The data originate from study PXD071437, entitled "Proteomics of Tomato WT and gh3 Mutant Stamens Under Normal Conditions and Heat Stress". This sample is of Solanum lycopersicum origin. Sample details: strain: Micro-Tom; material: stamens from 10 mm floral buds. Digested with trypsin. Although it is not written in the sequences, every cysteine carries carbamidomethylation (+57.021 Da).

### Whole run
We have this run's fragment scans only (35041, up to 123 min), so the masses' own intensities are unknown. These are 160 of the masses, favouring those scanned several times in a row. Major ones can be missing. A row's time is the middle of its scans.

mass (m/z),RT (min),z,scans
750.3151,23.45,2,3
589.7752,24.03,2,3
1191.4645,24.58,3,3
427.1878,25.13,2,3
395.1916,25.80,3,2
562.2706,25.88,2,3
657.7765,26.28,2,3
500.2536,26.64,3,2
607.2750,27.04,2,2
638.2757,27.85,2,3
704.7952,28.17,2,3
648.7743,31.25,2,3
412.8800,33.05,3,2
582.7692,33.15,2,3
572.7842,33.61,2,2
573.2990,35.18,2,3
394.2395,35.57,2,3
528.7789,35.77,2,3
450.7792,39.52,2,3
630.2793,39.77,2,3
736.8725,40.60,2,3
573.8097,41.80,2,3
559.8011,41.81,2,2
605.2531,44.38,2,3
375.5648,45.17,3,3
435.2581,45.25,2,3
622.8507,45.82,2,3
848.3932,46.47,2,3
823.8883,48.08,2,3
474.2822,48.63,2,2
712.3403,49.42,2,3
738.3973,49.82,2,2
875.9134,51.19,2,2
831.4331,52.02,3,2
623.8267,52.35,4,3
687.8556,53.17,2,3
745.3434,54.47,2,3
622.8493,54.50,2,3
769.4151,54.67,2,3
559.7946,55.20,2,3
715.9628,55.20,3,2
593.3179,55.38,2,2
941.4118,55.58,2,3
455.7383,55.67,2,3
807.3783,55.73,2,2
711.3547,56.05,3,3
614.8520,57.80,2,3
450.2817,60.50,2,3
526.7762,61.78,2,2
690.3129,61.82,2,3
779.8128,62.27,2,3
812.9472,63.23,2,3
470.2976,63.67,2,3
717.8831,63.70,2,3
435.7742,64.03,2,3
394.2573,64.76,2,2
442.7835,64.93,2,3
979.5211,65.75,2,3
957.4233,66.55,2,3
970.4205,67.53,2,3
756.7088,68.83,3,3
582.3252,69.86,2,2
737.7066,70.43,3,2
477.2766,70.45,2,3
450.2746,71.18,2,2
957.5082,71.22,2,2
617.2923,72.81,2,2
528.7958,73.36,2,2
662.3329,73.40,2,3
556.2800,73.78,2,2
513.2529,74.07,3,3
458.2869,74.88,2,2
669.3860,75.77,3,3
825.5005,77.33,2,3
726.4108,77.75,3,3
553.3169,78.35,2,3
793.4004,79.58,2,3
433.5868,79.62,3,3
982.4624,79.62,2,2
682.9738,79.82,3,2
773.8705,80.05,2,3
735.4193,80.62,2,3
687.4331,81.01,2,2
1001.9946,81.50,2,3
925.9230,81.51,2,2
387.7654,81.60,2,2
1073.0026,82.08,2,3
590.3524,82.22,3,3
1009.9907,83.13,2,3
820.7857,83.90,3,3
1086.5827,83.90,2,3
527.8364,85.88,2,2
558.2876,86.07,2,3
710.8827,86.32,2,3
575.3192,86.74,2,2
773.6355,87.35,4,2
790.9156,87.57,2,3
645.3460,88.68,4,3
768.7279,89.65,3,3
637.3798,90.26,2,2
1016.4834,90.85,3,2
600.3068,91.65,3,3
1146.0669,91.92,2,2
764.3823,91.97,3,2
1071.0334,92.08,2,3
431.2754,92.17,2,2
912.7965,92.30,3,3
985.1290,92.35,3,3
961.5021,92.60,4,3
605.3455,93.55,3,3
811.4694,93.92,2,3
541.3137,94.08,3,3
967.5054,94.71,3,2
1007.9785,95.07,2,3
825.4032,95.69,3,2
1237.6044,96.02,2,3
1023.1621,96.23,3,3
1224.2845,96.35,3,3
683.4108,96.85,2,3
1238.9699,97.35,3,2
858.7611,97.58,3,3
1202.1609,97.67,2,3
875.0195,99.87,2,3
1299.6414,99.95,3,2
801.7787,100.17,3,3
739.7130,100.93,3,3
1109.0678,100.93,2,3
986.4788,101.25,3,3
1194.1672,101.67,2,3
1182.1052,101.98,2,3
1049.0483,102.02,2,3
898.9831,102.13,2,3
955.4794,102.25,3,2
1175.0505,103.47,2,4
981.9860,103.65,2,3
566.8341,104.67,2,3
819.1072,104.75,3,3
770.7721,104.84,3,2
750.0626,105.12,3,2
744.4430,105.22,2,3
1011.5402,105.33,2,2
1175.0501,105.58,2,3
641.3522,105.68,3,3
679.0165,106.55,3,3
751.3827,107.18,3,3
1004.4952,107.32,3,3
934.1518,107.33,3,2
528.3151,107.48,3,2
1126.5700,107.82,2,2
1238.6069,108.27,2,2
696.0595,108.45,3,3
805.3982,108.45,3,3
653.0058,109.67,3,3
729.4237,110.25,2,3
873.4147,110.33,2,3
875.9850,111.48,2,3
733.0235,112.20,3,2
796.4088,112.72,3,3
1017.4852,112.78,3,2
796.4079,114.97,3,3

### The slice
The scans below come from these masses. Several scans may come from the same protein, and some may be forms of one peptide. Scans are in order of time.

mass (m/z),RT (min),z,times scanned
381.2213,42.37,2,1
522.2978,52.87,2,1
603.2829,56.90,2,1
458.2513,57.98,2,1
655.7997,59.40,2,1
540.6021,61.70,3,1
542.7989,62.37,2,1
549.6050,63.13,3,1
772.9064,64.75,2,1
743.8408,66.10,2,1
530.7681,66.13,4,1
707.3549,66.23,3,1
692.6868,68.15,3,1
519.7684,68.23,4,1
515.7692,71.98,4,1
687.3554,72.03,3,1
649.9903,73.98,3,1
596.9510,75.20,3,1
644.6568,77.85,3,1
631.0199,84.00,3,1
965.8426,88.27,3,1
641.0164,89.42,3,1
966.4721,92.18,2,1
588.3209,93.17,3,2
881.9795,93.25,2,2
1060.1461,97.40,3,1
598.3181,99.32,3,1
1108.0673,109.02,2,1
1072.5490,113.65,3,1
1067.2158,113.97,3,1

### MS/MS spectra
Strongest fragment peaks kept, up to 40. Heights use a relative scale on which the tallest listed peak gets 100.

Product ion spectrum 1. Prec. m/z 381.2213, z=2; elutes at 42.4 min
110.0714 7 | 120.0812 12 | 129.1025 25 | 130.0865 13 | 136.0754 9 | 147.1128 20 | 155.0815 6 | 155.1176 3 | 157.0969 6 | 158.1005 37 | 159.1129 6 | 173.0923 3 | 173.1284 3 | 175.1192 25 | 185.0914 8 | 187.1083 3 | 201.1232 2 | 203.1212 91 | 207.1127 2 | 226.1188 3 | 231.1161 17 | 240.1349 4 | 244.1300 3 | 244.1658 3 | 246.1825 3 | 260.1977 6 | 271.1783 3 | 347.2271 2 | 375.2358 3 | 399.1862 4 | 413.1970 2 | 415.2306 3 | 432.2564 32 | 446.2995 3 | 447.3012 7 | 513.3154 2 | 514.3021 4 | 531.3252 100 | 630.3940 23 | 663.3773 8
Ion assignments:
ion	m/z
y1	175.12
y3	375.24
y4	432.26
y5	531.33
y6	630.39
b2	231.12
y2-17	271.18
y4-17	415.23
y5-18	513.32
y5-17	514.30
a2	203.12
int. VG-28	129.10
int. VG	157.10
int. SL-28	173.13
int. SL	201.12
int. VGS-18	226.12
int. VGS	244.13
Peptide: MVVGSLR (prob. 0.95)
Source protein: Beta-fructofuranosidase (A0A3Q7IMP2)

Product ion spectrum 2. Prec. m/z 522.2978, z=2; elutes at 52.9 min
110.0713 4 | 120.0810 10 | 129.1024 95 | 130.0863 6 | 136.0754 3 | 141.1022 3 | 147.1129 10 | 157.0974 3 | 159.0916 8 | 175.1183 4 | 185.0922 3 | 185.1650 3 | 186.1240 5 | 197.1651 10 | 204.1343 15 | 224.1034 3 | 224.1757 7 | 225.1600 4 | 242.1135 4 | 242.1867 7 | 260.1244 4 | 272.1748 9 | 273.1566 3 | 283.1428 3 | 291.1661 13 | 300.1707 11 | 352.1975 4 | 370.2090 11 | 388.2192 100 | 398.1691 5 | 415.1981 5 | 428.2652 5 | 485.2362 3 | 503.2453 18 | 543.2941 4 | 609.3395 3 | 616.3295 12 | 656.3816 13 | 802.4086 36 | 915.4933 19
Ion assignments:
ion	m/z
y1	147.11
y2	204.13
y3	291.17
y4	388.22
y5	503.25
y6	616.33
y7	802.41
y8	915.49
b2	242.19
b3	428.27
b5	656.38
y1-18	129.10
y1-17	130.09
y2-18	186.12
y3-18	273.16
y4-18	370.21
y5-18	485.24
b2-18	224.18
b2-17	225.16
int. PS-28	157.10
int. PS	185.09
int. PSG-18	224.10
int. PSG	242.11
int. LW-28	272.17
int. LW	300.17
int. WID	415.20
immonium W	159.09
Peptide: KLWIDPSGK (prob. 0.45) / KLWLDPSGK (prob. 0.45) / KIWLDPSGK (prob. 0.10)
I/L variants: identical fragment masses.
Source protein: Beta-fructofuranosidase (A0A3Q7IMP2)

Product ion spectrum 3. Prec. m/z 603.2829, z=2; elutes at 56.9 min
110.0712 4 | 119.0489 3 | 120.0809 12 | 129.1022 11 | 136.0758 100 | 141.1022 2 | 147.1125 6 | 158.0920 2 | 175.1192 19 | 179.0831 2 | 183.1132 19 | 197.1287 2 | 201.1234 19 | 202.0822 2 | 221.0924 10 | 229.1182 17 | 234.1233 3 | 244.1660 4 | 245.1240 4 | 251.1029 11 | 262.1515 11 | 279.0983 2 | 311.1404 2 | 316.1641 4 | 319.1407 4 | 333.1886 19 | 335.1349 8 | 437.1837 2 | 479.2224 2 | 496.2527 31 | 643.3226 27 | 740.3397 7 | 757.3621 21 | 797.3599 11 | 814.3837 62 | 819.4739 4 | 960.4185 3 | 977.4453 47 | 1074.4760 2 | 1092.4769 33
Ion assignments:
ion	m/z
y1	175.12
y2	262.15
y3	333.19
y4	496.25
y5	643.32
y6	757.36
y7	814.38
y8	977.45
y9	1092.48
b2	229.12
y1-17	158.09
y2-17	245.12
y3-17	316.16
y4-17	479.22
y6-17	740.34
y7-17	797.36
y8-17	960.42
y9-18	1074.48
a2	201.12
int. YG	221.09
int. DY-28	251.10
int. DY	279.10
int. FY	311.14
int. GNF	319.14
int. YGN	335.13
immonium F	120.08
immonium Y	136.08
Peptide: LDYGNFYASR (prob. 0.99)
Source protein: Beta-fructofuranosidase (A0A3Q7IMP2)

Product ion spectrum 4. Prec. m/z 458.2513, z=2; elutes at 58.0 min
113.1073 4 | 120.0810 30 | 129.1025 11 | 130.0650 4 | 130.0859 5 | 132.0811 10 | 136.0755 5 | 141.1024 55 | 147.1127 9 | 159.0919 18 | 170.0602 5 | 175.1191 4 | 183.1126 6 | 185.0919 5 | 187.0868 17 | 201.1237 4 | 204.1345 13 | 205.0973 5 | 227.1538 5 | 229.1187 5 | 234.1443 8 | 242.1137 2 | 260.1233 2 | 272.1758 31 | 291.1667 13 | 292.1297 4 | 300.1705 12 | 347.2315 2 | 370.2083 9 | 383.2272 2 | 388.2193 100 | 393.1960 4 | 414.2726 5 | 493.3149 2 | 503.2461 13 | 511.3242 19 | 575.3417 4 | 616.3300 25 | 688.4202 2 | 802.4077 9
Ion assignments:
ion	m/z
y1	147.11
y2	204.13
y3	291.17
y4	388.22
y5	503.25
y6	616.33
y7	802.41
b2	300.17
y1-18	129.10
y1-17	130.09
y4-18	370.21
y7-17^2+	393.20
a2	272.18
int. PS	185.09
int. ID-28	201.12
int. ID	229.12
int. PSG	242.11
immonium W	159.09
Peptide: LWIDPSGK (prob. 0.45) / LWLDPSGK (prob. 0.45) / IWLDPSGK (prob. 0.10)
I/L variants: identical fragment masses.
Source protein: Beta-fructofuranosidase (A0A3Q7IMP2)

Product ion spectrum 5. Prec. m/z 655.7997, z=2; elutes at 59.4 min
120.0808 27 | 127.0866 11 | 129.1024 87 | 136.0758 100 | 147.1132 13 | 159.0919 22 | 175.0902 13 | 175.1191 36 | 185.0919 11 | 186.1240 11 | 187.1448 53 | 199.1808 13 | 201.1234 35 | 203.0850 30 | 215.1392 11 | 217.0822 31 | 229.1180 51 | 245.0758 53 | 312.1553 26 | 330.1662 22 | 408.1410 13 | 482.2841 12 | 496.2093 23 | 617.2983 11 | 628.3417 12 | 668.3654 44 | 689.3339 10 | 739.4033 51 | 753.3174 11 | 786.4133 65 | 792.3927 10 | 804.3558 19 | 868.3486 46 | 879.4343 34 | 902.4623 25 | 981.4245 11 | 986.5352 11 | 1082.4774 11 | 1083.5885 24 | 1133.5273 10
Ion assignments:
ion	m/z
y1	147.11
y4	496.21
y6	753.32
y7	868.35
y8	981.42
y9	1082.48
b2	229.12
b3	330.17
y1-18	129.10
y7-64	804.36
b3-18	312.16
a2	201.12
immonium W	159.09
Peptide: IDTLDAWSM[Oxidation]DK (prob. 0.99)
Source protein: Beta-fructofuranosidase (A0A3Q7IMP2)

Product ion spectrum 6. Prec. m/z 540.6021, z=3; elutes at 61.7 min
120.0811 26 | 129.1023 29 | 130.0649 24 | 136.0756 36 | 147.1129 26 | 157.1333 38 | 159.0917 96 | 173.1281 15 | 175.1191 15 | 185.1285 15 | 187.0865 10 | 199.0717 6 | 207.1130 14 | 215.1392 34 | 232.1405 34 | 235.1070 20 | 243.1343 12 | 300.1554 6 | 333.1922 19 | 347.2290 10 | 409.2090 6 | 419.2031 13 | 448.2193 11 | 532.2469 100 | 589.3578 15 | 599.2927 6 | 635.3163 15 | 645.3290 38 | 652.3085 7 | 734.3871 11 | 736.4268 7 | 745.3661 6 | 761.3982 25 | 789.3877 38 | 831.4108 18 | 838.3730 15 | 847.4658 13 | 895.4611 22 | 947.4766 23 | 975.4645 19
Ion assignments:
ion	m/z
y1	175.12
y2	232.14
y5	532.25
y6	645.33
y7	831.41
b3	419.20
b7	789.39
b8	975.46
b5-18	599.29
a7	761.40
a8	947.48
int. PTT	300.16
immonium F	120.08
immonium W	159.09
Peptide: FRDPTTAWLGQDGR (prob. 0.90)
Source protein: Beta-fructofuranosidase (A0A3Q7IMP2)

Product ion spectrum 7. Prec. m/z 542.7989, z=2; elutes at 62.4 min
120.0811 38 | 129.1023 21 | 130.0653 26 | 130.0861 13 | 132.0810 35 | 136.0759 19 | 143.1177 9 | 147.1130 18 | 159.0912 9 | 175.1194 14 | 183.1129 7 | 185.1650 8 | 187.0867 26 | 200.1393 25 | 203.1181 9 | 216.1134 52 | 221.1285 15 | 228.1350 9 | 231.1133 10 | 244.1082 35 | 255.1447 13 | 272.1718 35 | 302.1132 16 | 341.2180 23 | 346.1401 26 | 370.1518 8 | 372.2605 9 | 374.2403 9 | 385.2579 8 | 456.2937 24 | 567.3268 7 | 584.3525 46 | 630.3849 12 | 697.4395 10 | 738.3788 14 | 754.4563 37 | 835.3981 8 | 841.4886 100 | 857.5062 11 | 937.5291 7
Ion assignments:
ion	m/z
y1	175.12
y2	272.17
y3	385.26
y4	456.29
y5	584.35
y6	697.44
y7	754.46
y8	841.49
b2	244.11
y2-17	255.14
y5-17	567.33
b4-18	370.15
a2	216.11
immonium W	159.09
Peptide: GWSGIQAIPR (prob. 0.99)
Source protein: Beta-fructofuranosidase (A0A3Q7IMP2)

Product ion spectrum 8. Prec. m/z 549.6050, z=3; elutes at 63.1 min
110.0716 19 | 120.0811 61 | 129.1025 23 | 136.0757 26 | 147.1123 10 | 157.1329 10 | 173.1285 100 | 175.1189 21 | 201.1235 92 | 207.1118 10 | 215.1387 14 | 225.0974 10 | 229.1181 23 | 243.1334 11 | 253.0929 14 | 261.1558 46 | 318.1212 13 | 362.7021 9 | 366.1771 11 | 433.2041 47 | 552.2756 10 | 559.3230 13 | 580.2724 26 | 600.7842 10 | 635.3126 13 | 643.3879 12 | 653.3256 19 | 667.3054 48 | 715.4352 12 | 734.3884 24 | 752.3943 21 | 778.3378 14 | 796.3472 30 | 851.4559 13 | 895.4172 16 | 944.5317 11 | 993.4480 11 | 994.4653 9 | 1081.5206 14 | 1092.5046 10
Ion assignments:
ion	m/z
y1	147.11
y3	261.16
y5	433.20
y6	580.27
y7	667.31
y8	796.35
y9	895.42
y11	1081.52
b2	201.12
b6	653.33
b7	752.39
b8	851.46
y1-18	129.10
y8-18	778.34
y12-18^2+	600.78
b6-18	635.31
b7-18	734.39
a2	173.13
int. HS	225.10
int. ID	229.12
int. DH	253.09
int. IDH	366.18
immonium H	110.07
immonium F	120.08
Peptide: SLIDHSVVESFGDGGK (prob. 0.99)
Source protein: Beta-fructofuranosidase (A0A3Q7IMP2)

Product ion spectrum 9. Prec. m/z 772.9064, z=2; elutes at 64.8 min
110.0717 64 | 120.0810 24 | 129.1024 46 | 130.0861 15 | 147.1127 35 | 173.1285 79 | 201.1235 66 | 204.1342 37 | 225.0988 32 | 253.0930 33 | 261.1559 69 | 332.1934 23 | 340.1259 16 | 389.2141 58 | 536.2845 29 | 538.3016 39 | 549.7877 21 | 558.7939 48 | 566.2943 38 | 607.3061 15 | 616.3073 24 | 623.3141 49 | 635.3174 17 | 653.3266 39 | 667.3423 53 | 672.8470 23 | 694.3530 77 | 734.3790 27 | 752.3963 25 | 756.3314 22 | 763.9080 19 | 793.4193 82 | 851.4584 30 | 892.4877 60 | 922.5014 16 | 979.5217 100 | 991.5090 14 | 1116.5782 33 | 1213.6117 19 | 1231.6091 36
Ion assignments:
ion	m/z
y1	147.11
y2	204.13
y3	261.16
y4	332.19
y5	389.21
y6	536.28
y7	623.31
y8	694.35
y9	793.42
y10	892.49
y11	979.52
y12	1116.58
y12^2+	558.79
y13	1231.61
y13^2+	616.31
y14^2+	672.85
b2	201.12
b5	566.29
b6	653.33
b7	752.40
b8	851.46
b9	922.50
b12	1213.61
y1-18	129.10
y1-17	130.09
y12-18^2+	549.79
b6-18	635.32
b7-18	734.38
a2	173.13
a5	538.30
prec-18^2+	763.91
int. HS	225.10
int. DH	253.09
int. DHS	340.13
immonium H	110.07
immonium F	120.08
Peptide: SLIDHSVVASFGAGGK (prob. 0.99)
Source protein: Beta-fructofuranosidase (A0A3Q7IMP2)

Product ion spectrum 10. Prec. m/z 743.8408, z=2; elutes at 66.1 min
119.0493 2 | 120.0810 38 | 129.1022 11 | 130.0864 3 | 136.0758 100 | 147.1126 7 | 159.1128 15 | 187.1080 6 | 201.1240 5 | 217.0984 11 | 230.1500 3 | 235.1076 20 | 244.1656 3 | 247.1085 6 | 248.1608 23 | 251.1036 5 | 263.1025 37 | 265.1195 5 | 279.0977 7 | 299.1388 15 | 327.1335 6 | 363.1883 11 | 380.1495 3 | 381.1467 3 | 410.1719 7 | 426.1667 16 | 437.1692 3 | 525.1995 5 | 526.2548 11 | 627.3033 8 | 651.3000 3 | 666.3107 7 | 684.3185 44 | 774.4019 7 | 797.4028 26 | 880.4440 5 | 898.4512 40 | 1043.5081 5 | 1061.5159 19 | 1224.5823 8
Ion assignments:
ion	m/z
y1	147.11
y2	248.16
y3	363.19
y4	526.25
y5	627.30
y6	684.32
y7	797.40
y8	898.45
y9	1061.52
y10	1224.58
b2	263.10
b3	426.17
y1-18	129.10
y1-17	130.09
y2-18	230.15
y6-18	666.31
y8-18	880.44
y9-18	1043.51
a2	235.11
int. YT-18	247.11
int. DY-28	251.10
int. YT	265.12
int. DY	279.10
int. YY-28	299.14
int. YY	327.13
int. GTYD	437.17
immonium F	120.08
immonium Y	136.08
Peptide: FDYYTIGTYDTK (prob. 0.99)
Source protein: Beta-fructofuranosidase (A0A3Q7IMP2)

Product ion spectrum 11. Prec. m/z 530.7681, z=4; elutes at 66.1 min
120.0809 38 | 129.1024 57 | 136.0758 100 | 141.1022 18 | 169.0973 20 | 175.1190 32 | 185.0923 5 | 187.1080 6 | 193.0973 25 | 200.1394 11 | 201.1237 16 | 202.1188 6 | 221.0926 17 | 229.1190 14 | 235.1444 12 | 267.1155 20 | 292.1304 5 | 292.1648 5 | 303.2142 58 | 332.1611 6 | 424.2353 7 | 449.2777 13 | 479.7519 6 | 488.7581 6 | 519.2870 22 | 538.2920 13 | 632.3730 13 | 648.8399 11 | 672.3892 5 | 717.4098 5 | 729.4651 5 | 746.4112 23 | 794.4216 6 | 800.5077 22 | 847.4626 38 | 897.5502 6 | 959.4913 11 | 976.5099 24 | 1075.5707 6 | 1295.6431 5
Ion assignments:
ion	m/z
y1	175.12
y2	303.21
y4	519.29
y5	632.37
y6	746.41
y7	847.46
y7^2+	424.24
y8	976.51
y8^2+	488.76
y9	1075.57
y9^2+	538.29
y11	1295.64
y8-17	959.49
y8-18^2+	479.75
a2	267.12
int. PS	185.09
int. GY-28	193.10
int. VE-28	201.12
int. GY	221.09
int. VE	229.12
int. AGY	292.13
int. YK	292.16
int. PSF	332.16
immonium F	120.08
immonium Y	136.08
Peptide: MYKPSFAGYVETNLTDKR (prob. 0.99)
Source protein: Beta-fructofuranosidase (A0A3Q7IMP2)

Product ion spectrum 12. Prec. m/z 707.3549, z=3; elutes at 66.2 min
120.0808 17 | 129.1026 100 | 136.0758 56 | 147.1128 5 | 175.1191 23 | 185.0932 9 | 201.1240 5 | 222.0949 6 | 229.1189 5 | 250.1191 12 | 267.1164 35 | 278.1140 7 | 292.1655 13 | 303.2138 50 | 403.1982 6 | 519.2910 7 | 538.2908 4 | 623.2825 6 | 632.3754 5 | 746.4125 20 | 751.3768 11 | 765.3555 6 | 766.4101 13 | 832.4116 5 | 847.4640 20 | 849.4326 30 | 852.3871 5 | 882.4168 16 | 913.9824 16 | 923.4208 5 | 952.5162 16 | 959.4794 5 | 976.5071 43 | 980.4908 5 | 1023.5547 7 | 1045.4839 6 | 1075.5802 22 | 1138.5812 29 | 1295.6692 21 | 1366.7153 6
Same neutral mass as scan 11, in a different charge state and at about the same time. Recurring here: that scan's y4, y5, y6, y7, y8, y9, y9^2+ and y11.
Ion assignments:
ion	m/z
y1	175.12
y2	303.21
y4	519.29
y5	632.38
y6	746.41
y7	847.46
y8	976.51
y9	1075.58
y9^2+	538.29
y11	1295.67
y12	1366.72
y15^2+	849.43
b8	882.42
b9	1045.48
y8-17	959.48
a2	267.12
int. PS	185.09
int. VE-28	201.12
int. VE	229.12
int. YK	292.17
int. PSFA	403.20
int. PSFAGY	623.28
immonium F	120.08
immonium Y	136.08
Peptide: MYKPSFAGYVETNLTDKR (prob. 0.99)
Source protein: Beta-fructofuranosidase (A0A3Q7IMP2)

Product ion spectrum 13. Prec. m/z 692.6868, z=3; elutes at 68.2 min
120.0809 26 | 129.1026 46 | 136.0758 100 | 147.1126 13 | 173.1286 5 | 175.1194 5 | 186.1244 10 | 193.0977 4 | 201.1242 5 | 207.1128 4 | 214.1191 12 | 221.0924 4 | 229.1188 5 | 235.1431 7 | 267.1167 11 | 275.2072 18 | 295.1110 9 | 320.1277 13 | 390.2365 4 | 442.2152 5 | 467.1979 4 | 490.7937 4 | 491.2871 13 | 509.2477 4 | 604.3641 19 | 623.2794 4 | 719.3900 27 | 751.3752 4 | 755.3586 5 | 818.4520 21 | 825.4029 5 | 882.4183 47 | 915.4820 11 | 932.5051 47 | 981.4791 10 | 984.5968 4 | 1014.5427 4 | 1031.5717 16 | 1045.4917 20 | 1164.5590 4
Ion assignments:
ion	m/z
y1	147.11
y2	275.21
y3	390.24
y4	491.29
y5	604.36
y6	719.39
y7	818.45
y8	932.51
y9	1031.57
b2	295.11
b7	825.40
b8	882.42
b9	1045.49
y1-18	129.10
y8-17	915.48
y9-17	1014.54
b9-64	981.48
a2	267.12
int. VN-28	186.12
int. GY-28	193.10
int. DL-28	201.12
int. VN	214.12
int. GY	221.09
int. DL	229.12
int. PSFAGY	623.28
immonium F	120.08
immonium Y	136.08
Peptide: M[Oxidation]FKPSFAGYVNVDLTDKK (prob. 0.99)
Source protein: Beta-fructofuranosidase (A0A3Q7IMP2)

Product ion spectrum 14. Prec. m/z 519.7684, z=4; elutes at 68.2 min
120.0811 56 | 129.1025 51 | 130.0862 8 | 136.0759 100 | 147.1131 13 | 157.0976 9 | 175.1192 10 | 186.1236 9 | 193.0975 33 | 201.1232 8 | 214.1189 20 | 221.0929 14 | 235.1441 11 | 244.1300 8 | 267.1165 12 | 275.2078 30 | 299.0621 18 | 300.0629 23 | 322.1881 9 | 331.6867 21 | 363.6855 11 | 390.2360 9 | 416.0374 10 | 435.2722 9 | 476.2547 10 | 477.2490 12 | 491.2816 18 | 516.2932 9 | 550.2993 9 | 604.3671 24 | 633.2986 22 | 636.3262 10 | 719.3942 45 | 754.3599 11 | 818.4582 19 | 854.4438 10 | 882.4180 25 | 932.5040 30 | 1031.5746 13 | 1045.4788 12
Same neutral mass as scan 13, in a different charge state and at about the same time. Shared peaks include that scan's y2, y3, y4, y5, y6, y7, y8 and y9.
Ion assignments:
ion	m/z
y1	147.11
y2	275.21
y3	390.24
y4	491.28
y5	604.37
y6	719.39
y7	818.46
y8	932.50
y9	1031.57
y9^2+	516.29
b6	754.36
b8	882.42
b9	1045.48
y1-18	129.10
y1-17	130.09
a2	267.12
int. VN-28	186.12
int. GY-28	193.10
int. VN	214.12
int. GY	221.09
int. DK	244.13
immonium F	120.08
immonium Y	136.08
Peptide: M[Oxidation]FKPSFAGYVNVDLTDKK (prob. 0.99)
Source protein: Beta-fructofuranosidase (A0A3Q7IMP2)

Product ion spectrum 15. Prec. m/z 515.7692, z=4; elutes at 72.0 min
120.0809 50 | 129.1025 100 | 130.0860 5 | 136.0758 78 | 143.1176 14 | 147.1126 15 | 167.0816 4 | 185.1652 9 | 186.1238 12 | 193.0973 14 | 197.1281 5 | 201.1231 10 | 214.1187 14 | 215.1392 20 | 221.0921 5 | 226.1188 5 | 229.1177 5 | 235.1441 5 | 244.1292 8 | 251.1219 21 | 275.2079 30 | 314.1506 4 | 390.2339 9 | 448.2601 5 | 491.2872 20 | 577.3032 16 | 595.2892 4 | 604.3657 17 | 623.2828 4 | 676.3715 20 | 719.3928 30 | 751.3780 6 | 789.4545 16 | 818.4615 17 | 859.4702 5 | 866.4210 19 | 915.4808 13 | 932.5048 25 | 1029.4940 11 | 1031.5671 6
Against scan 13, the neutral mass is about 15.99 Da lighter. Shared peaks include that scan's y2, y3, y4, y5, y6, y7, y8 and y9. Moved by the same mass: scan 13's b8 to 866.42, b9 to 1029.49.
Ion assignments:
ion	m/z
y1	147.11
y2	275.21
y3	390.23
y4	491.29
y5	604.37
y6	719.39
y7	818.46
y8	932.50
y9	1031.57
b8	866.42
b9	1029.49
y1-18	129.10
y1-17	130.09
y8-17	915.48
a2	251.12
int. VN-28	186.12
int. GY-28	193.10
int. LT-18	197.13
int. DL-28	201.12
int. VN	214.12
int. LT	215.14
int. GY	221.09
int. DL	229.12
int. DK	244.13
int. PSFAGY	623.28
immonium F	120.08
immonium Y	136.08
Peptide: MFKPSFAGYVNVDLTDKK (prob. 0.99)
Source protein: Beta-fructofuranosidase (A0A3Q7IMP2)
Likely co-fragmented peptide: EILVEGLMK, 2+, precursor 516.29. Ions: y4 448.26, y5 577.30, y6 676.37, y7 789.45

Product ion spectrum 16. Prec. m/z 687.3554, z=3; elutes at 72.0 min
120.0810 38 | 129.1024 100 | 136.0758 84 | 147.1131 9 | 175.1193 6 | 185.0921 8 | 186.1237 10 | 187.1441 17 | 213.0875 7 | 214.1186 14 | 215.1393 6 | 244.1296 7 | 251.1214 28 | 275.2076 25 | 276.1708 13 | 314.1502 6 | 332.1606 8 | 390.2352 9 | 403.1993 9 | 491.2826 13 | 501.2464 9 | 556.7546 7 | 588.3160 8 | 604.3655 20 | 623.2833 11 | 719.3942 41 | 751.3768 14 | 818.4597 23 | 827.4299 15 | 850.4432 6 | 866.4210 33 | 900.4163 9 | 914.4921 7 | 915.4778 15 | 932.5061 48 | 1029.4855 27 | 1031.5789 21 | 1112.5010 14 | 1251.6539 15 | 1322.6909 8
Same neutral mass as scan 15, at another charge and at about the same time. Shared peaks include scan 15's y2, y3, y4, y5, y6, y7, y8 and y9.
Ion assignments:
ion	m/z
y1	147.11
y2	275.21
y3	390.24
y4	491.28
y5	604.37
y6	719.39
y7	818.46
y8	932.51
y9	1031.58
y11	1251.65
y12	1322.69
y15^2+	827.43
b8	866.42
b9	1029.49
y1-18	129.10
y8-18	914.49
y8-17	915.48
a2	251.12
int. PS	185.09
int. VN-28	186.12
int. LT-28	187.14
int. VN	214.12
int. LT	215.14
int. DK	244.13
int. FK	276.17
int. PSF-18	314.15
int. PSF	332.16
int. PSFA	403.20
int. PSFAGY	623.28
immonium F	120.08
immonium Y	136.08
Peptide: MFKPSFAGYVNVDLTDKK (prob. 0.99)
Source protein: Beta-fructofuranosidase (A0A3Q7IMP2)

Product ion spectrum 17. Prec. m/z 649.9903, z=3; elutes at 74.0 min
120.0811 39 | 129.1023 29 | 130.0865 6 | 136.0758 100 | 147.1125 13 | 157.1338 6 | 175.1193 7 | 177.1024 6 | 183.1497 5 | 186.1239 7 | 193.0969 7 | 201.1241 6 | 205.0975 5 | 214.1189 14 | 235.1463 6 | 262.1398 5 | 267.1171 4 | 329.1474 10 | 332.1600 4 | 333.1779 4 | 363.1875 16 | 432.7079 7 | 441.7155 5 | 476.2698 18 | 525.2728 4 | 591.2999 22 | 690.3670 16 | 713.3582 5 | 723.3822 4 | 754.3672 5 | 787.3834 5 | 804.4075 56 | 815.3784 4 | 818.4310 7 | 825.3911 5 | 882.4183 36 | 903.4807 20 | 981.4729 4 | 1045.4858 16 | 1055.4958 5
Compared with scan 13, the neutral mass is about 128.09 Da lighter. The peaks in common include that scan's b7, b8, b9 and y1. Moved by the same mass: that scan's y3 to 262.14 (y2 here), y4 to 363.19 (y3 here), y5 to 476.27 (y4 here), y6 to 591.30 (y5 here), y7 to 690.37 (y6 here).
Ion assignments:
ion	m/z
y1	147.11
y2	262.14
y3	363.19
y4	476.27
y5	591.30
y6	690.37
y7	804.41
y8	903.48
b6	754.37
b7	825.39
b8	882.42
b8^2+	441.72
b9	1045.49
y1-18	129.10
y1-17	130.09
y7-17	787.38
y15-18^2+	818.43
b8-18^2+	432.71
a2	267.12
int. VN-28	186.12
int. VN	214.12
int. NVD	329.15
int. PSF	332.16
immonium F	120.08
immonium Y	136.08
Peptide: M[Oxidation]FKPSFAGYVNVDLTDK (prob. 0.99)
Source protein: Beta-fructofuranosidase (A0A3Q7IMP2)

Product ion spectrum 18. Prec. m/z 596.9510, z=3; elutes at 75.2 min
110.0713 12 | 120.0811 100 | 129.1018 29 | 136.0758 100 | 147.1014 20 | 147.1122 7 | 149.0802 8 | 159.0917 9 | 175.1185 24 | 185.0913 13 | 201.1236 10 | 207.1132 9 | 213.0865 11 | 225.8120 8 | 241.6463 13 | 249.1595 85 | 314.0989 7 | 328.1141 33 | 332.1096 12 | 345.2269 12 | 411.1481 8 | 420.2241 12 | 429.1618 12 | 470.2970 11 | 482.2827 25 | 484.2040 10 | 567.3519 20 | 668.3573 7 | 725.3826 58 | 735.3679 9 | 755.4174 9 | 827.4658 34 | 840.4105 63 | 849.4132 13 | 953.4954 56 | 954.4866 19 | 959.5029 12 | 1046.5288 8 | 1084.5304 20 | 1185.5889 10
Ion assignments:
ion	m/z
y1	175.12
y3	345.23
y4	482.28
y4^2+	241.65
y5	668.36
y6	725.38
y7	840.41
y8	953.50
y9	1084.53
y10	1185.59
a2	249.16
int. PD-28	185.09
int. PD	213.09
int. DDT-18	314.10
int. PDD	328.11
int. DDT	332.11
int. PDDT	429.16
immonium H	110.07
immonium Y	136.08
immonium W	159.09
Peptide: YIPDDTMIDGWHGLR (prob. 0.99)
Source protein: Beta-fructofuranosidase (A0A3Q7IMP2)

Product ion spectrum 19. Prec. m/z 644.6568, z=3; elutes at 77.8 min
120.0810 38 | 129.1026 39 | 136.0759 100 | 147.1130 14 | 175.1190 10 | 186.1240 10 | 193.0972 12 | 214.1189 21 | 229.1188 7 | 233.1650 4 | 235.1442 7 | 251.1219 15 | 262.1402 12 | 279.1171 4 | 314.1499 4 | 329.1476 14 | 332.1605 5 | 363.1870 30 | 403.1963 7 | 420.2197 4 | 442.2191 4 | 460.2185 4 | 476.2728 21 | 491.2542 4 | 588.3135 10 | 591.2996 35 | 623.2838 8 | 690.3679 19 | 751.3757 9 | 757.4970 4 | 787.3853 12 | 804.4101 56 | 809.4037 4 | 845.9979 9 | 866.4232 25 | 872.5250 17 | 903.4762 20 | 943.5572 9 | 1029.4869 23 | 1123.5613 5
Against scan 17, the neutral mass is about 16.00 Da lighter. Shared peaks include scan 17's y1, y2, y3, y4, y6, y7 and y8. Shifted by that mass: scan 17's b7 to 809.40, b8 to 866.42, b9 to 1029.49.
Ion assignments:
ion	m/z
y1	147.11
y2	262.14
y3	363.19
y4	476.27
y6	690.37
y7	804.41
y8	903.48
y10	1123.56
b2	279.12
b5	591.30
b7	809.40
b8	866.42
b9	1029.49
y1-18	129.10
y7-17	787.39
a2	251.12
int. VN-28	186.12
int. VN	214.12
int. DL	229.12
int. PSF-18	314.15
int. NVD	329.15
int. PSF	332.16
int. PSFA	403.20
int. PSFAG	460.22
int. PSFAGY	623.28
immonium F	120.08
immonium Y	136.08
Peptide: MFKPSFAGYVNVDLTDK (prob. 0.99)
Source protein: Beta-fructofuranosidase (A0A3Q7IMP2)

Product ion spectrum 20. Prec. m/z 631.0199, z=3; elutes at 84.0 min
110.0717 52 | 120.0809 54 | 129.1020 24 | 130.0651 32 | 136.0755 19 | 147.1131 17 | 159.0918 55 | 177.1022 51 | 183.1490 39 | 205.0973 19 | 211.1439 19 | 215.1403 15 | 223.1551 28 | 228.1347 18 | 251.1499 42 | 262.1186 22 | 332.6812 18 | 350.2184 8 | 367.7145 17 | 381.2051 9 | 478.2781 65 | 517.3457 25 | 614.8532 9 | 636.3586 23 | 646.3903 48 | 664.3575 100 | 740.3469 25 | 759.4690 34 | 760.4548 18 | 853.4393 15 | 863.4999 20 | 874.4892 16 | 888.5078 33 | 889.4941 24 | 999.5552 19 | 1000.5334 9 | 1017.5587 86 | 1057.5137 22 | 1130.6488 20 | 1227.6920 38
Ion assignments:
ion	m/z
y1	147.11
y4	517.35
y5	646.39
y6	759.47
y7	888.51
y8	1017.56
y9	1130.65
y10	1227.69
b2	251.15
b3	350.22
b4	478.28
b5	664.36
b5^2+	332.68
b6^2+	381.21
b7	874.49
y1-18	129.10
y8-18	999.56
y8-17	1000.53
a2	223.16
a5	636.36
int. PI-28	183.15
int. PI	211.14
int. TL	215.14
int. VQ	228.13
immonium H	110.07
immonium W	159.09
Peptide: HLVQWPIEELETLRK (prob. 0.99)
Source protein: Beta-fructofuranosidase (A0A3Q7IMP2)

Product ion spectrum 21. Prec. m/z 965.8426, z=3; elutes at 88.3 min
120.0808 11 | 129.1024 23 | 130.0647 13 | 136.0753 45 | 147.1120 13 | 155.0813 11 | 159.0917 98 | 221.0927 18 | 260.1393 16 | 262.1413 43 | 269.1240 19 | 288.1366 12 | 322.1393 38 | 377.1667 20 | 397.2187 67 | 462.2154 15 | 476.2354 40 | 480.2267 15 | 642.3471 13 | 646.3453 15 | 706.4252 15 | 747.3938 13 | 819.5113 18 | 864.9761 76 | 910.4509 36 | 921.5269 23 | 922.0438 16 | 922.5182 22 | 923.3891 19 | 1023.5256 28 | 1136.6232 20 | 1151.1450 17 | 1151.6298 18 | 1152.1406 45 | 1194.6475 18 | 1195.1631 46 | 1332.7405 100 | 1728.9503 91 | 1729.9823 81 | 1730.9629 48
Ion assignments:
ion	m/z
y1	147.11
y2	262.14
y3	377.17
y4	476.24
y6	646.35
y7	747.39
y8	910.45
y9	1023.53
y10	1136.62
y12	1332.74
y16	1728.95
y16^2+	864.98
y17^2+	921.53
y22^2+	1151.15
y23^2+	1194.65
b2	221.09
b3	322.14
y1-18	129.10
b9-18	923.39
int. PG	155.08
int. TW-28	260.14
int. PGN	269.12
int. TW	288.14
int. PGNK	397.22
immonium Y	136.08
immonium W	159.09
Peptide: YGTWSGSTTILPGNKPVILYTGIVDDK (prob. 0.99)
Source protein: Beta-fructofuranosidase (A0A3Q7IMP2)

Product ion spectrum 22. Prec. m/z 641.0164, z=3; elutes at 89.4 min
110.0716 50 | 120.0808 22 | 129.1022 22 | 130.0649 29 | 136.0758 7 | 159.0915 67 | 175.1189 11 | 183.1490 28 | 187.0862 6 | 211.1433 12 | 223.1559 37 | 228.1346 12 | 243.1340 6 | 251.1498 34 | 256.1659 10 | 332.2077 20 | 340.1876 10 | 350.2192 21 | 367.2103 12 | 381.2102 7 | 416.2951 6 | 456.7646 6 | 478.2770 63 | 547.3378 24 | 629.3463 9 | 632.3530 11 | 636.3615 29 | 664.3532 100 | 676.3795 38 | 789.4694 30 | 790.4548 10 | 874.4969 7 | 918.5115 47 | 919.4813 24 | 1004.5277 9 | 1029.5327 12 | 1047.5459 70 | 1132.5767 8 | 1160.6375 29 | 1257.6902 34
Ion assignments:
ion	m/z
y3	416.30
y4	547.34
y5	676.38
y6	789.47
y7	918.51
y8	1047.55
y9	1160.64
y10	1257.69
y10^2+	629.35
b2	251.15
b3	350.22
b4	478.28
b5	664.35
b6^2+	381.21
b7	874.50
b9	1132.58
y1-18	129.10
y8-18	1029.53
b3-18	332.21
a2	223.16
a5	636.36
int. PI-28	183.15
int. PI	211.14
int. VQ	228.13
int. IE	243.13
int. PIE	340.19
immonium H	110.07
immonium W	159.09
Peptide: HLVQWPIEELEMLRK (prob. 0.99)
Source protein: Beta-fructofuranosidase (A0A3Q7IMP2)

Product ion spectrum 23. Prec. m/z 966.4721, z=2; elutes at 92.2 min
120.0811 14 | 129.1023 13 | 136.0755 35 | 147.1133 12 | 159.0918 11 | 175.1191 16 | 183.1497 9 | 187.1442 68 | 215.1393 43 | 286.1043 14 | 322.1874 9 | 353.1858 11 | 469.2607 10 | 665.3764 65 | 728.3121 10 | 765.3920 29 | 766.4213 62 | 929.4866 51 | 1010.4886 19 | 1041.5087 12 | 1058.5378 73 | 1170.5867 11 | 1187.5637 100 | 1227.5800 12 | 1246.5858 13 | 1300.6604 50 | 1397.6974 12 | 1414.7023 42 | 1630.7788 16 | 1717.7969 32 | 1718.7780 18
Ion assignments:
ion	m/z
y1	175.12
y2	322.19
y3	469.26
y5	665.38
y6	766.42
y7	929.49
y8	1058.54
y9	1187.56
y10	1300.66
y11	1414.70
y13	1630.78
y14	1717.80
b2	215.14
y8-17	1041.51
a2	187.14
immonium F	120.08
immonium Y	136.08
Peptide: TLSSENLEEYTPVFFR (prob. 0.99)
Source protein: Beta-fructofuranosidase (A0A3Q7IMP2)

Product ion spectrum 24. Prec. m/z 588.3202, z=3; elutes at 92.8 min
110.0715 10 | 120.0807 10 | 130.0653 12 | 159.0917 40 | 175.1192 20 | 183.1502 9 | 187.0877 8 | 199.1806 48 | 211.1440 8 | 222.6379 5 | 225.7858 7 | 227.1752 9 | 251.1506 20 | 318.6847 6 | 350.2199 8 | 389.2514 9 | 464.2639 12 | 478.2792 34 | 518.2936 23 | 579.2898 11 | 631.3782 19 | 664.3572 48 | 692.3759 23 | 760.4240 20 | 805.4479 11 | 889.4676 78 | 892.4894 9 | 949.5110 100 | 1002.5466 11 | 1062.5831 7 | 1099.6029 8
Relative to scan 20, this peptide measures about 128.10 Da lighter. Shared peaks include scan 20's b2, b3, b4 and b5. Shifted by that mass: that scan's y4 to 389.25 (y3 here), y5 to 518.29 (y4 here), y6 to 631.38 (y5 here), y7 to 760.42 (y6 here), y8 to 889.47 (y7 here).
Ion assignments:
ion	m/z
y1	175.12
y3	389.25
y4	518.29
y5	631.38
y6	760.42
y7	889.47
y8	1002.55
y9	1099.60
b2	251.15
b3	350.22
b4	478.28
b5	664.36
int. PI-28	183.15
int. PI	211.14
immonium H	110.07
immonium W	159.09
Peptide: HLVQWPIEELETLR (prob. 0.99)
Source protein: Beta-fructofuranosidase (A0A3Q7IMP2)

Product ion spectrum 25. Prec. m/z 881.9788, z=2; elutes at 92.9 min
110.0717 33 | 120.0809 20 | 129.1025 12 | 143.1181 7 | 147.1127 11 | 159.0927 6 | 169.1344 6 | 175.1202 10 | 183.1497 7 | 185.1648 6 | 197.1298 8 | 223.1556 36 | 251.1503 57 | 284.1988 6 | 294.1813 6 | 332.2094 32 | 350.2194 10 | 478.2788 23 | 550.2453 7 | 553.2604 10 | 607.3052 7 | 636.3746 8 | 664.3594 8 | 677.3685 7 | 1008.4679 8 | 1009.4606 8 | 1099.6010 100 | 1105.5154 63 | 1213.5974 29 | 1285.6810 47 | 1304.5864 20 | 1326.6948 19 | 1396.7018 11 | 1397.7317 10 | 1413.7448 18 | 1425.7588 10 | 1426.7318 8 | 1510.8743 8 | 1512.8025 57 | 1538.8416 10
The same neutral mass as scan 24, in a different charge state and at about the same time. Shared peaks include that scan's b2, b3, b4, b5, y1 and y9.
Ion assignments:
ion	m/z
y1	175.12
y9	1099.60
y10	1285.68
y11	1413.74
y12	1512.80
b2	251.15
b3	350.22
b4	478.28
b5	664.36
y11-17	1396.70
b3-18	332.21
a2	223.16
immonium H	110.07
immonium W	159.09
Peptide: HLVQWPIEELETLR (prob. 0.90)
Source protein: Beta-fructofuranosidase (A0A3Q7IMP2)

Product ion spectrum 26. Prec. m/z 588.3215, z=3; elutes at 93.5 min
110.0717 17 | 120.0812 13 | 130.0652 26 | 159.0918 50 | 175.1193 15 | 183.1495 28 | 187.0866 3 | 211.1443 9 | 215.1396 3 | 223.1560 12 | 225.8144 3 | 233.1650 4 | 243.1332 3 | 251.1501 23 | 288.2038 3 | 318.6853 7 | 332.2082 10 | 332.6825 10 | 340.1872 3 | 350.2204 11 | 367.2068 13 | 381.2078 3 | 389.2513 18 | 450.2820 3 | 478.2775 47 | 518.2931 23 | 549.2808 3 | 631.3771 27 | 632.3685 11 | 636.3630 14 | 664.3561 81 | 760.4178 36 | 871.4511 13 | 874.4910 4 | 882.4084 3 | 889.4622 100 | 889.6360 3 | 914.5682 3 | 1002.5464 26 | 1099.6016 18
The same neutral mass as scan 25, in a different charge state. The peaks in common include that scan's b2, b3, b4, b5, y1 and y9.
Ion assignments:
ion	m/z
y1	175.12
y2	288.20
y3	389.25
y4	518.29
y5	631.38
y6	760.42
y7	889.46
y8	1002.55
y9	1099.60
b2	251.15
b3	350.22
b4	478.28
b5	664.36
b5^2+	332.68
b6^2+	381.21
b7	874.49
y7-18	871.45
b3-18	332.21
a2	223.16
a4	450.28
a5	636.36
int. PI-28	183.15
int. PI	211.14
int. TL	215.14
int. IE	243.13
int. PIE	340.19
immonium H	110.07
immonium W	159.09
Peptide: HLVQWPIEELETLR (prob. 0.99)
Source protein: Beta-fructofuranosidase (A0A3Q7IMP2)

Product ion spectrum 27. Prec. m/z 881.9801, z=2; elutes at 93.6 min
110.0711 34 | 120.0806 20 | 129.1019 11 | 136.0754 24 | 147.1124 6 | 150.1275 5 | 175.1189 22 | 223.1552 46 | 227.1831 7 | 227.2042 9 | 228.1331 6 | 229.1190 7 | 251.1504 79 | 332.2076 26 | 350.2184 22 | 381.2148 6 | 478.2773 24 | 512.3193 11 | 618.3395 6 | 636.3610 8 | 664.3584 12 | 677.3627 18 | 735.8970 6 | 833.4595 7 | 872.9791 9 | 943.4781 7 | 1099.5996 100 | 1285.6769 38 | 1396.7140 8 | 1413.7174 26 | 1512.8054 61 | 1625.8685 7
Same precursor as scan 25. Shared peaks include that scan's b2, b3, b4, b5, y1, y9, y10 and y12.
Ion assignments:
ion	m/z
y1	175.12
y9	1099.60
y10	1285.68
y12	1512.81
b2	251.15
b3	350.22
b4	478.28
b5	664.36
y11-17	1396.71
b3-18	332.21
a2	223.16
a5	636.36
prec-18^2+	872.98
int. VQ	228.13
immonium H	110.07
Peptide: HLVQWPIEELETLR (prob. 0.90)
Source protein: Beta-fructofuranosidase (A0A3Q7IMP2)

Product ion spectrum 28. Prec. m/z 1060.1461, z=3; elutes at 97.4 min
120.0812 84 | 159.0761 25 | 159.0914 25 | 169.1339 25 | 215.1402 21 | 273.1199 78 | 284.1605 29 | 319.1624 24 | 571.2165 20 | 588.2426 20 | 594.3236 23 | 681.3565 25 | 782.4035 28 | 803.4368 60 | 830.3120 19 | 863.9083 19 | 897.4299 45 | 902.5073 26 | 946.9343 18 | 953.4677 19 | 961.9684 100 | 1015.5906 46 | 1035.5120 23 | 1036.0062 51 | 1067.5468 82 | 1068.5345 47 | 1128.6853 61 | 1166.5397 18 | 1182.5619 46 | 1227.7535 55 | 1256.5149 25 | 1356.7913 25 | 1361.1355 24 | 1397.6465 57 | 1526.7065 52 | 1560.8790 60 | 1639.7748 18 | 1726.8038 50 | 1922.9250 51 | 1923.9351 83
Ion assignments:
ion	m/z
y3	319.16
y5	594.32
y6	681.36
y7	782.40
y8	897.43
y10	1067.55
y11	1182.56
y13	1397.65
y14	1526.71
y15	1639.77
y16	1726.80
y16^2+	863.91
y18	1922.93
y18^2+	961.97
y19^2+	1035.51
y21^2+	1166.54
b2	159.08
b3	273.12
b5	588.24
b10	1256.51
y18-17^2+	953.47
b5-17	571.22
b7-17	830.31
int. PVS	284.16
immonium F	120.08
immonium W	159.09
y19^2+ M+1	1036.01
y18 M+1	1923.94
Peptide: TGNWECVDFFPVSLENTDGLDTSFKGDK (prob. 0.99)
Source protein: Beta-fructofuranosidase (A0A3Q7IMP2)
Likely co-fragmented peptide: ELTSQGFEVILVTSGAVGVGR, 2+, precursor 1060.08. Ions: y9 803.44, y10 902.51, y11 1015.59, y14 1356.79, y16 1560.88

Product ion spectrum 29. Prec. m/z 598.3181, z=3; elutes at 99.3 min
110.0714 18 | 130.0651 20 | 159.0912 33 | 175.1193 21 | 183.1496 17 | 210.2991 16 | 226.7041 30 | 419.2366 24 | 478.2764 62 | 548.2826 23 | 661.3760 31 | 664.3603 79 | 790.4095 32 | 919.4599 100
Relative to scan 22, this peptide measures about 128.09 Da lighter. Shared peaks include that scan's b4 and b5. Shifted by that mass: scan 22's y4 to 419.24 (y3 here), y5 to 548.28 (y4 here), y6 to 661.38 (y5 here), y7 to 790.41 (y6 here), y8 to 919.46 (y7 here).
Ion assignments:
ion	m/z
y1	175.12
y3	419.24
y4	548.28
y5	661.38
y6	790.41
y7	919.46
b4	478.28
b5	664.36
immonium H	110.07
immonium W	159.09
Peptide: HLVQWPIEELEMLR (prob. 0.99)
Source protein: Beta-fructofuranosidase (A0A3Q7IMP2)

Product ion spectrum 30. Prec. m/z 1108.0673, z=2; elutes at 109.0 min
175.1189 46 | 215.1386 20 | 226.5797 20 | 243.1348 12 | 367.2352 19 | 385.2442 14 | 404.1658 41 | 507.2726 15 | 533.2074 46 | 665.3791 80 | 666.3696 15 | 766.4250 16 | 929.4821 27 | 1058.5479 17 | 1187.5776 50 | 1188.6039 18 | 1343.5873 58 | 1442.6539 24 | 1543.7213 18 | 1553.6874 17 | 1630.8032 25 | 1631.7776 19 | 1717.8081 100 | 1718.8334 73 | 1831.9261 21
Relative to scan 23, this peptide measures about 283.19 Da heavier. Recurring here: that scan's y1, y5, y6, y7, y8, y9, y13 and y14.
Ion assignments:
ion	m/z
y1	175.12
y5	665.38
y6	766.43
y7	929.48
y8	1058.55
y9	1187.58
y12	1543.72
y13	1630.80
y14	1717.81
b4	385.24
b4-18	367.24
int. LT	215.14
int. LE	243.13
Peptide: GLLTLSSENLEEYTPVFFR (prob. 0.99)
Source protein: Beta-fructofuranosidase (A0A3Q7IMP2)

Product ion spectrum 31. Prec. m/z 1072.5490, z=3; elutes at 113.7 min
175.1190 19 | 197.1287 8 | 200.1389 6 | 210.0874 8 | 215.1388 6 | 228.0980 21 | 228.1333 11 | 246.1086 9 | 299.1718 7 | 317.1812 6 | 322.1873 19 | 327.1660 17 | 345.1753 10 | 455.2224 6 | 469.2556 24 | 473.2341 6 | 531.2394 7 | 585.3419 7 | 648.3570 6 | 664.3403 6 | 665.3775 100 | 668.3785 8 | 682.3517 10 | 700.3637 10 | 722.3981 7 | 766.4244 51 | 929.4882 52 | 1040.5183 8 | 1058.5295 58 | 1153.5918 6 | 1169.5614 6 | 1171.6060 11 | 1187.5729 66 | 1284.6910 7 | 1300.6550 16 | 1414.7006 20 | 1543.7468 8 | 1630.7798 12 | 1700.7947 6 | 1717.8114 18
Compared with scan 30, this peptide measures about 1000.51 Da heavier. Recurring here: scan 30's y1, y5, y6, y7, y9, y12, y13 and y14.
Ion assignments:
ion	m/z
y1	175.12
y2	322.19
y3	469.26
y5	665.38
y6	766.42
y7	929.49
y9	1187.57
y10	1300.66
y11	1414.70
y12	1543.75
y13	1630.78
y14	1717.81
b3	246.11
b4	345.18
b5	473.23
b8	700.36
b12	1058.53
b13	1171.61
b14	1284.69
y5-17	648.36
y9-18	1169.56
y14-17	1700.79
b3-18	228.10
b4-18	327.17
b5-18	455.22
b8-18	682.35
b12-18	1040.52
b13-18	1153.59
a4	317.18
int. PV	197.13
int. VQ-28	200.14
int. LT	215.14
int. VQ	228.13
Peptide: GSTVQGGLGPFGLLTLSSENLEEYTPVFFR (prob. 0.99)
Source protein: Beta-fructofuranosidase (A0A3Q7IMP2)

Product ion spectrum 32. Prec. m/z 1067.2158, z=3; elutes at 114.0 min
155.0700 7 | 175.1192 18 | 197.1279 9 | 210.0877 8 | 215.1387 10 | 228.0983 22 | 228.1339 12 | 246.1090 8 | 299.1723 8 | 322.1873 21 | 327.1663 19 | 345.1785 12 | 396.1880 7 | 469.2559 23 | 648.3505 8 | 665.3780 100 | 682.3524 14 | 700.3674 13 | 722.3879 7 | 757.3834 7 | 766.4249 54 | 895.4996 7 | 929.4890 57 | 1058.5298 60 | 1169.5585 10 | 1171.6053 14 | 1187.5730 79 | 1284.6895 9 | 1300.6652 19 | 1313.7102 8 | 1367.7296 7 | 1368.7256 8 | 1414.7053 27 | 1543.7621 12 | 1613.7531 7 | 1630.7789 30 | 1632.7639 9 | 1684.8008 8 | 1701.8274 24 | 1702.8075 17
Ion assignments:
ion	m/z
y1	175.12
y2	322.19
y3	469.26
y5	665.38
y6	766.42
y7	929.49
y9	1187.57
y10	1300.67
y11	1414.71
y12	1543.76
y13	1630.78
y14	1701.83
b3	246.11
b4	345.18
b8	700.37
b9	757.38
b12	1058.53
b13	1171.61
b14	1284.69
y5-17	648.35
y9-18	1169.56
y13-17	1613.75
y14-17	1684.80
b3-18	228.10
b4-18	327.17
b8-18	682.35
b15-18	1367.73
b15-17	1368.73
int. PV	197.13
int. LT	215.14
int. VQ	228.13
Peptide: GSTVQGGLGPFGLLTLASENLEEYTPVFFR (prob. 0.99)
Source protein: Beta-fructofuranosidase (A0A3Q7IMP2)

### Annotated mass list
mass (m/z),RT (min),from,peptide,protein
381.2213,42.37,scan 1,MVVGSLR,Beta-fructofuranosidase (A0A3Q7IMP2)
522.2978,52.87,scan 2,KLWIDPSGK (I or L uncertain),Beta-fructofuranosidase (A0A3Q7IMP2)
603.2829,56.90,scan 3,LDYGNFYASR,Beta-fructofuranosidase (A0A3Q7IMP2)
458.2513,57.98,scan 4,LWIDPSGK (I or L uncertain),Beta-fructofuranosidase (A0A3Q7IMP2)
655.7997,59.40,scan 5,IDTLDAWSM[Oxidation]DK,Beta-fructofuranosidase (A0A3Q7IMP2)
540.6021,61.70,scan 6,FRDPTTAWLGQDGR,Beta-fructofuranosidase (A0A3Q7IMP2)
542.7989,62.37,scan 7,GWSGIQAIPR,Beta-fructofuranosidase (A0A3Q7IMP2)
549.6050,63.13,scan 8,SLIDHSVVESFGDGGK,Beta-fructofuranosidase (A0A3Q7IMP2)
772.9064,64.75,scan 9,SLIDHSVVASFGAGGK,Beta-fructofuranosidase (A0A3Q7IMP2)
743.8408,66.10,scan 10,FDYYTIGTYDTK,Beta-fructofuranosidase (A0A3Q7IMP2)
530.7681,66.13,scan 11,MYKPSFAGYVETNLTDKR,Beta-fructofuranosidase (A0A3Q7IMP2)
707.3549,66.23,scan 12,MYKPSFAGYVETNLTDKR,Beta-fructofuranosidase (A0A3Q7IMP2)
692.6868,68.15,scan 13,M[Oxidation]FKPSFAGYVNVDLTDKK,Beta-fructofuranosidase (A0A3Q7IMP2)
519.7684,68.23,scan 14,M[Oxidation]FKPSFAGYVNVDLTDKK,Beta-fructofuranosidase (A0A3Q7IMP2)
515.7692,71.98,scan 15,MFKPSFAGYVNVDLTDKK,Beta-fructofuranosidase (A0A3Q7IMP2)
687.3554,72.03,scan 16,MFKPSFAGYVNVDLTDKK,Beta-fructofuranosidase (A0A3Q7IMP2)
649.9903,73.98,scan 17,M[Oxidation]FKPSFAGYVNVDLTDK,Beta-fructofuranosidase (A0A3Q7IMP2)
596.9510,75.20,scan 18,YIPDDTMIDGWHGLR,Beta-fructofuranosidase (A0A3Q7IMP2)
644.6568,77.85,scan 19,MFKPSFAGYVNVDLTDK,Beta-fructofuranosidase (A0A3Q7IMP2)
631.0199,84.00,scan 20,HLVQWPIEELETLRK,Beta-fructofuranosidase (A0A3Q7IMP2)
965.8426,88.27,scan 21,YGTWSGSTTILPGNKPVILYTGIVDDK,Beta-fructofuranosidase (A0A3Q7IMP2)
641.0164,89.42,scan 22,HLVQWPIEELEMLRK,Beta-fructofuranosidase (A0A3Q7IMP2)
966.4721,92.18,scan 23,TLSSENLEEYTPVFFR,Beta-fructofuranosidase (A0A3Q7IMP2)
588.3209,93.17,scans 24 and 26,HLVQWPIEELETLR,Beta-fructofuranosidase (A0A3Q7IMP2)
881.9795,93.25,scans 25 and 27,HLVQWPIEELETLR,Beta-fructofuranosidase (A0A3Q7IMP2)
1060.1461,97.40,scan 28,TGNWECVDFFPVSLENTDGLDTSFKGDK,Beta-fructofuranosidase (A0A3Q7IMP2)
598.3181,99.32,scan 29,HLVQWPIEELEMLR,Beta-fructofuranosidase (A0A3Q7IMP2)
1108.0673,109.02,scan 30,GLLTLSSENLEEYTPVFFR,Beta-fructofuranosidase (A0A3Q7IMP2)
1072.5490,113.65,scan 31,GSTVQGGLGPFGLLTLSSENLEEYTPVFFR,Beta-fructofuranosidase (A0A3Q7IMP2)
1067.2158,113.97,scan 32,GSTVQGGLGPFGLLTLASENLEEYTPVFFR,Beta-fructofuranosidase (A0A3Q7IMP2)

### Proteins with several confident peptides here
- Scans 1, 2, 3, 4, 5, 6, 7, 8, 9, 10, 11, 12, 13, 14, 15, 16, 17, 18, 19, 20, 21, 22, 23, 24, 25, 26, 27, 28, 29, 30, 31 and 32: 24 peptides of Beta-fructofuranosidase (A0A3Q7IMP2). These scans cover residues 343-376, 436-465, 492-509, 514-529, 560-570, 666-692, 733-746, 749-755, 786-813, 827-838, 842-866, 915-929, 989-1018, 1045-1062 and 1067-1082 of its 1128 residues.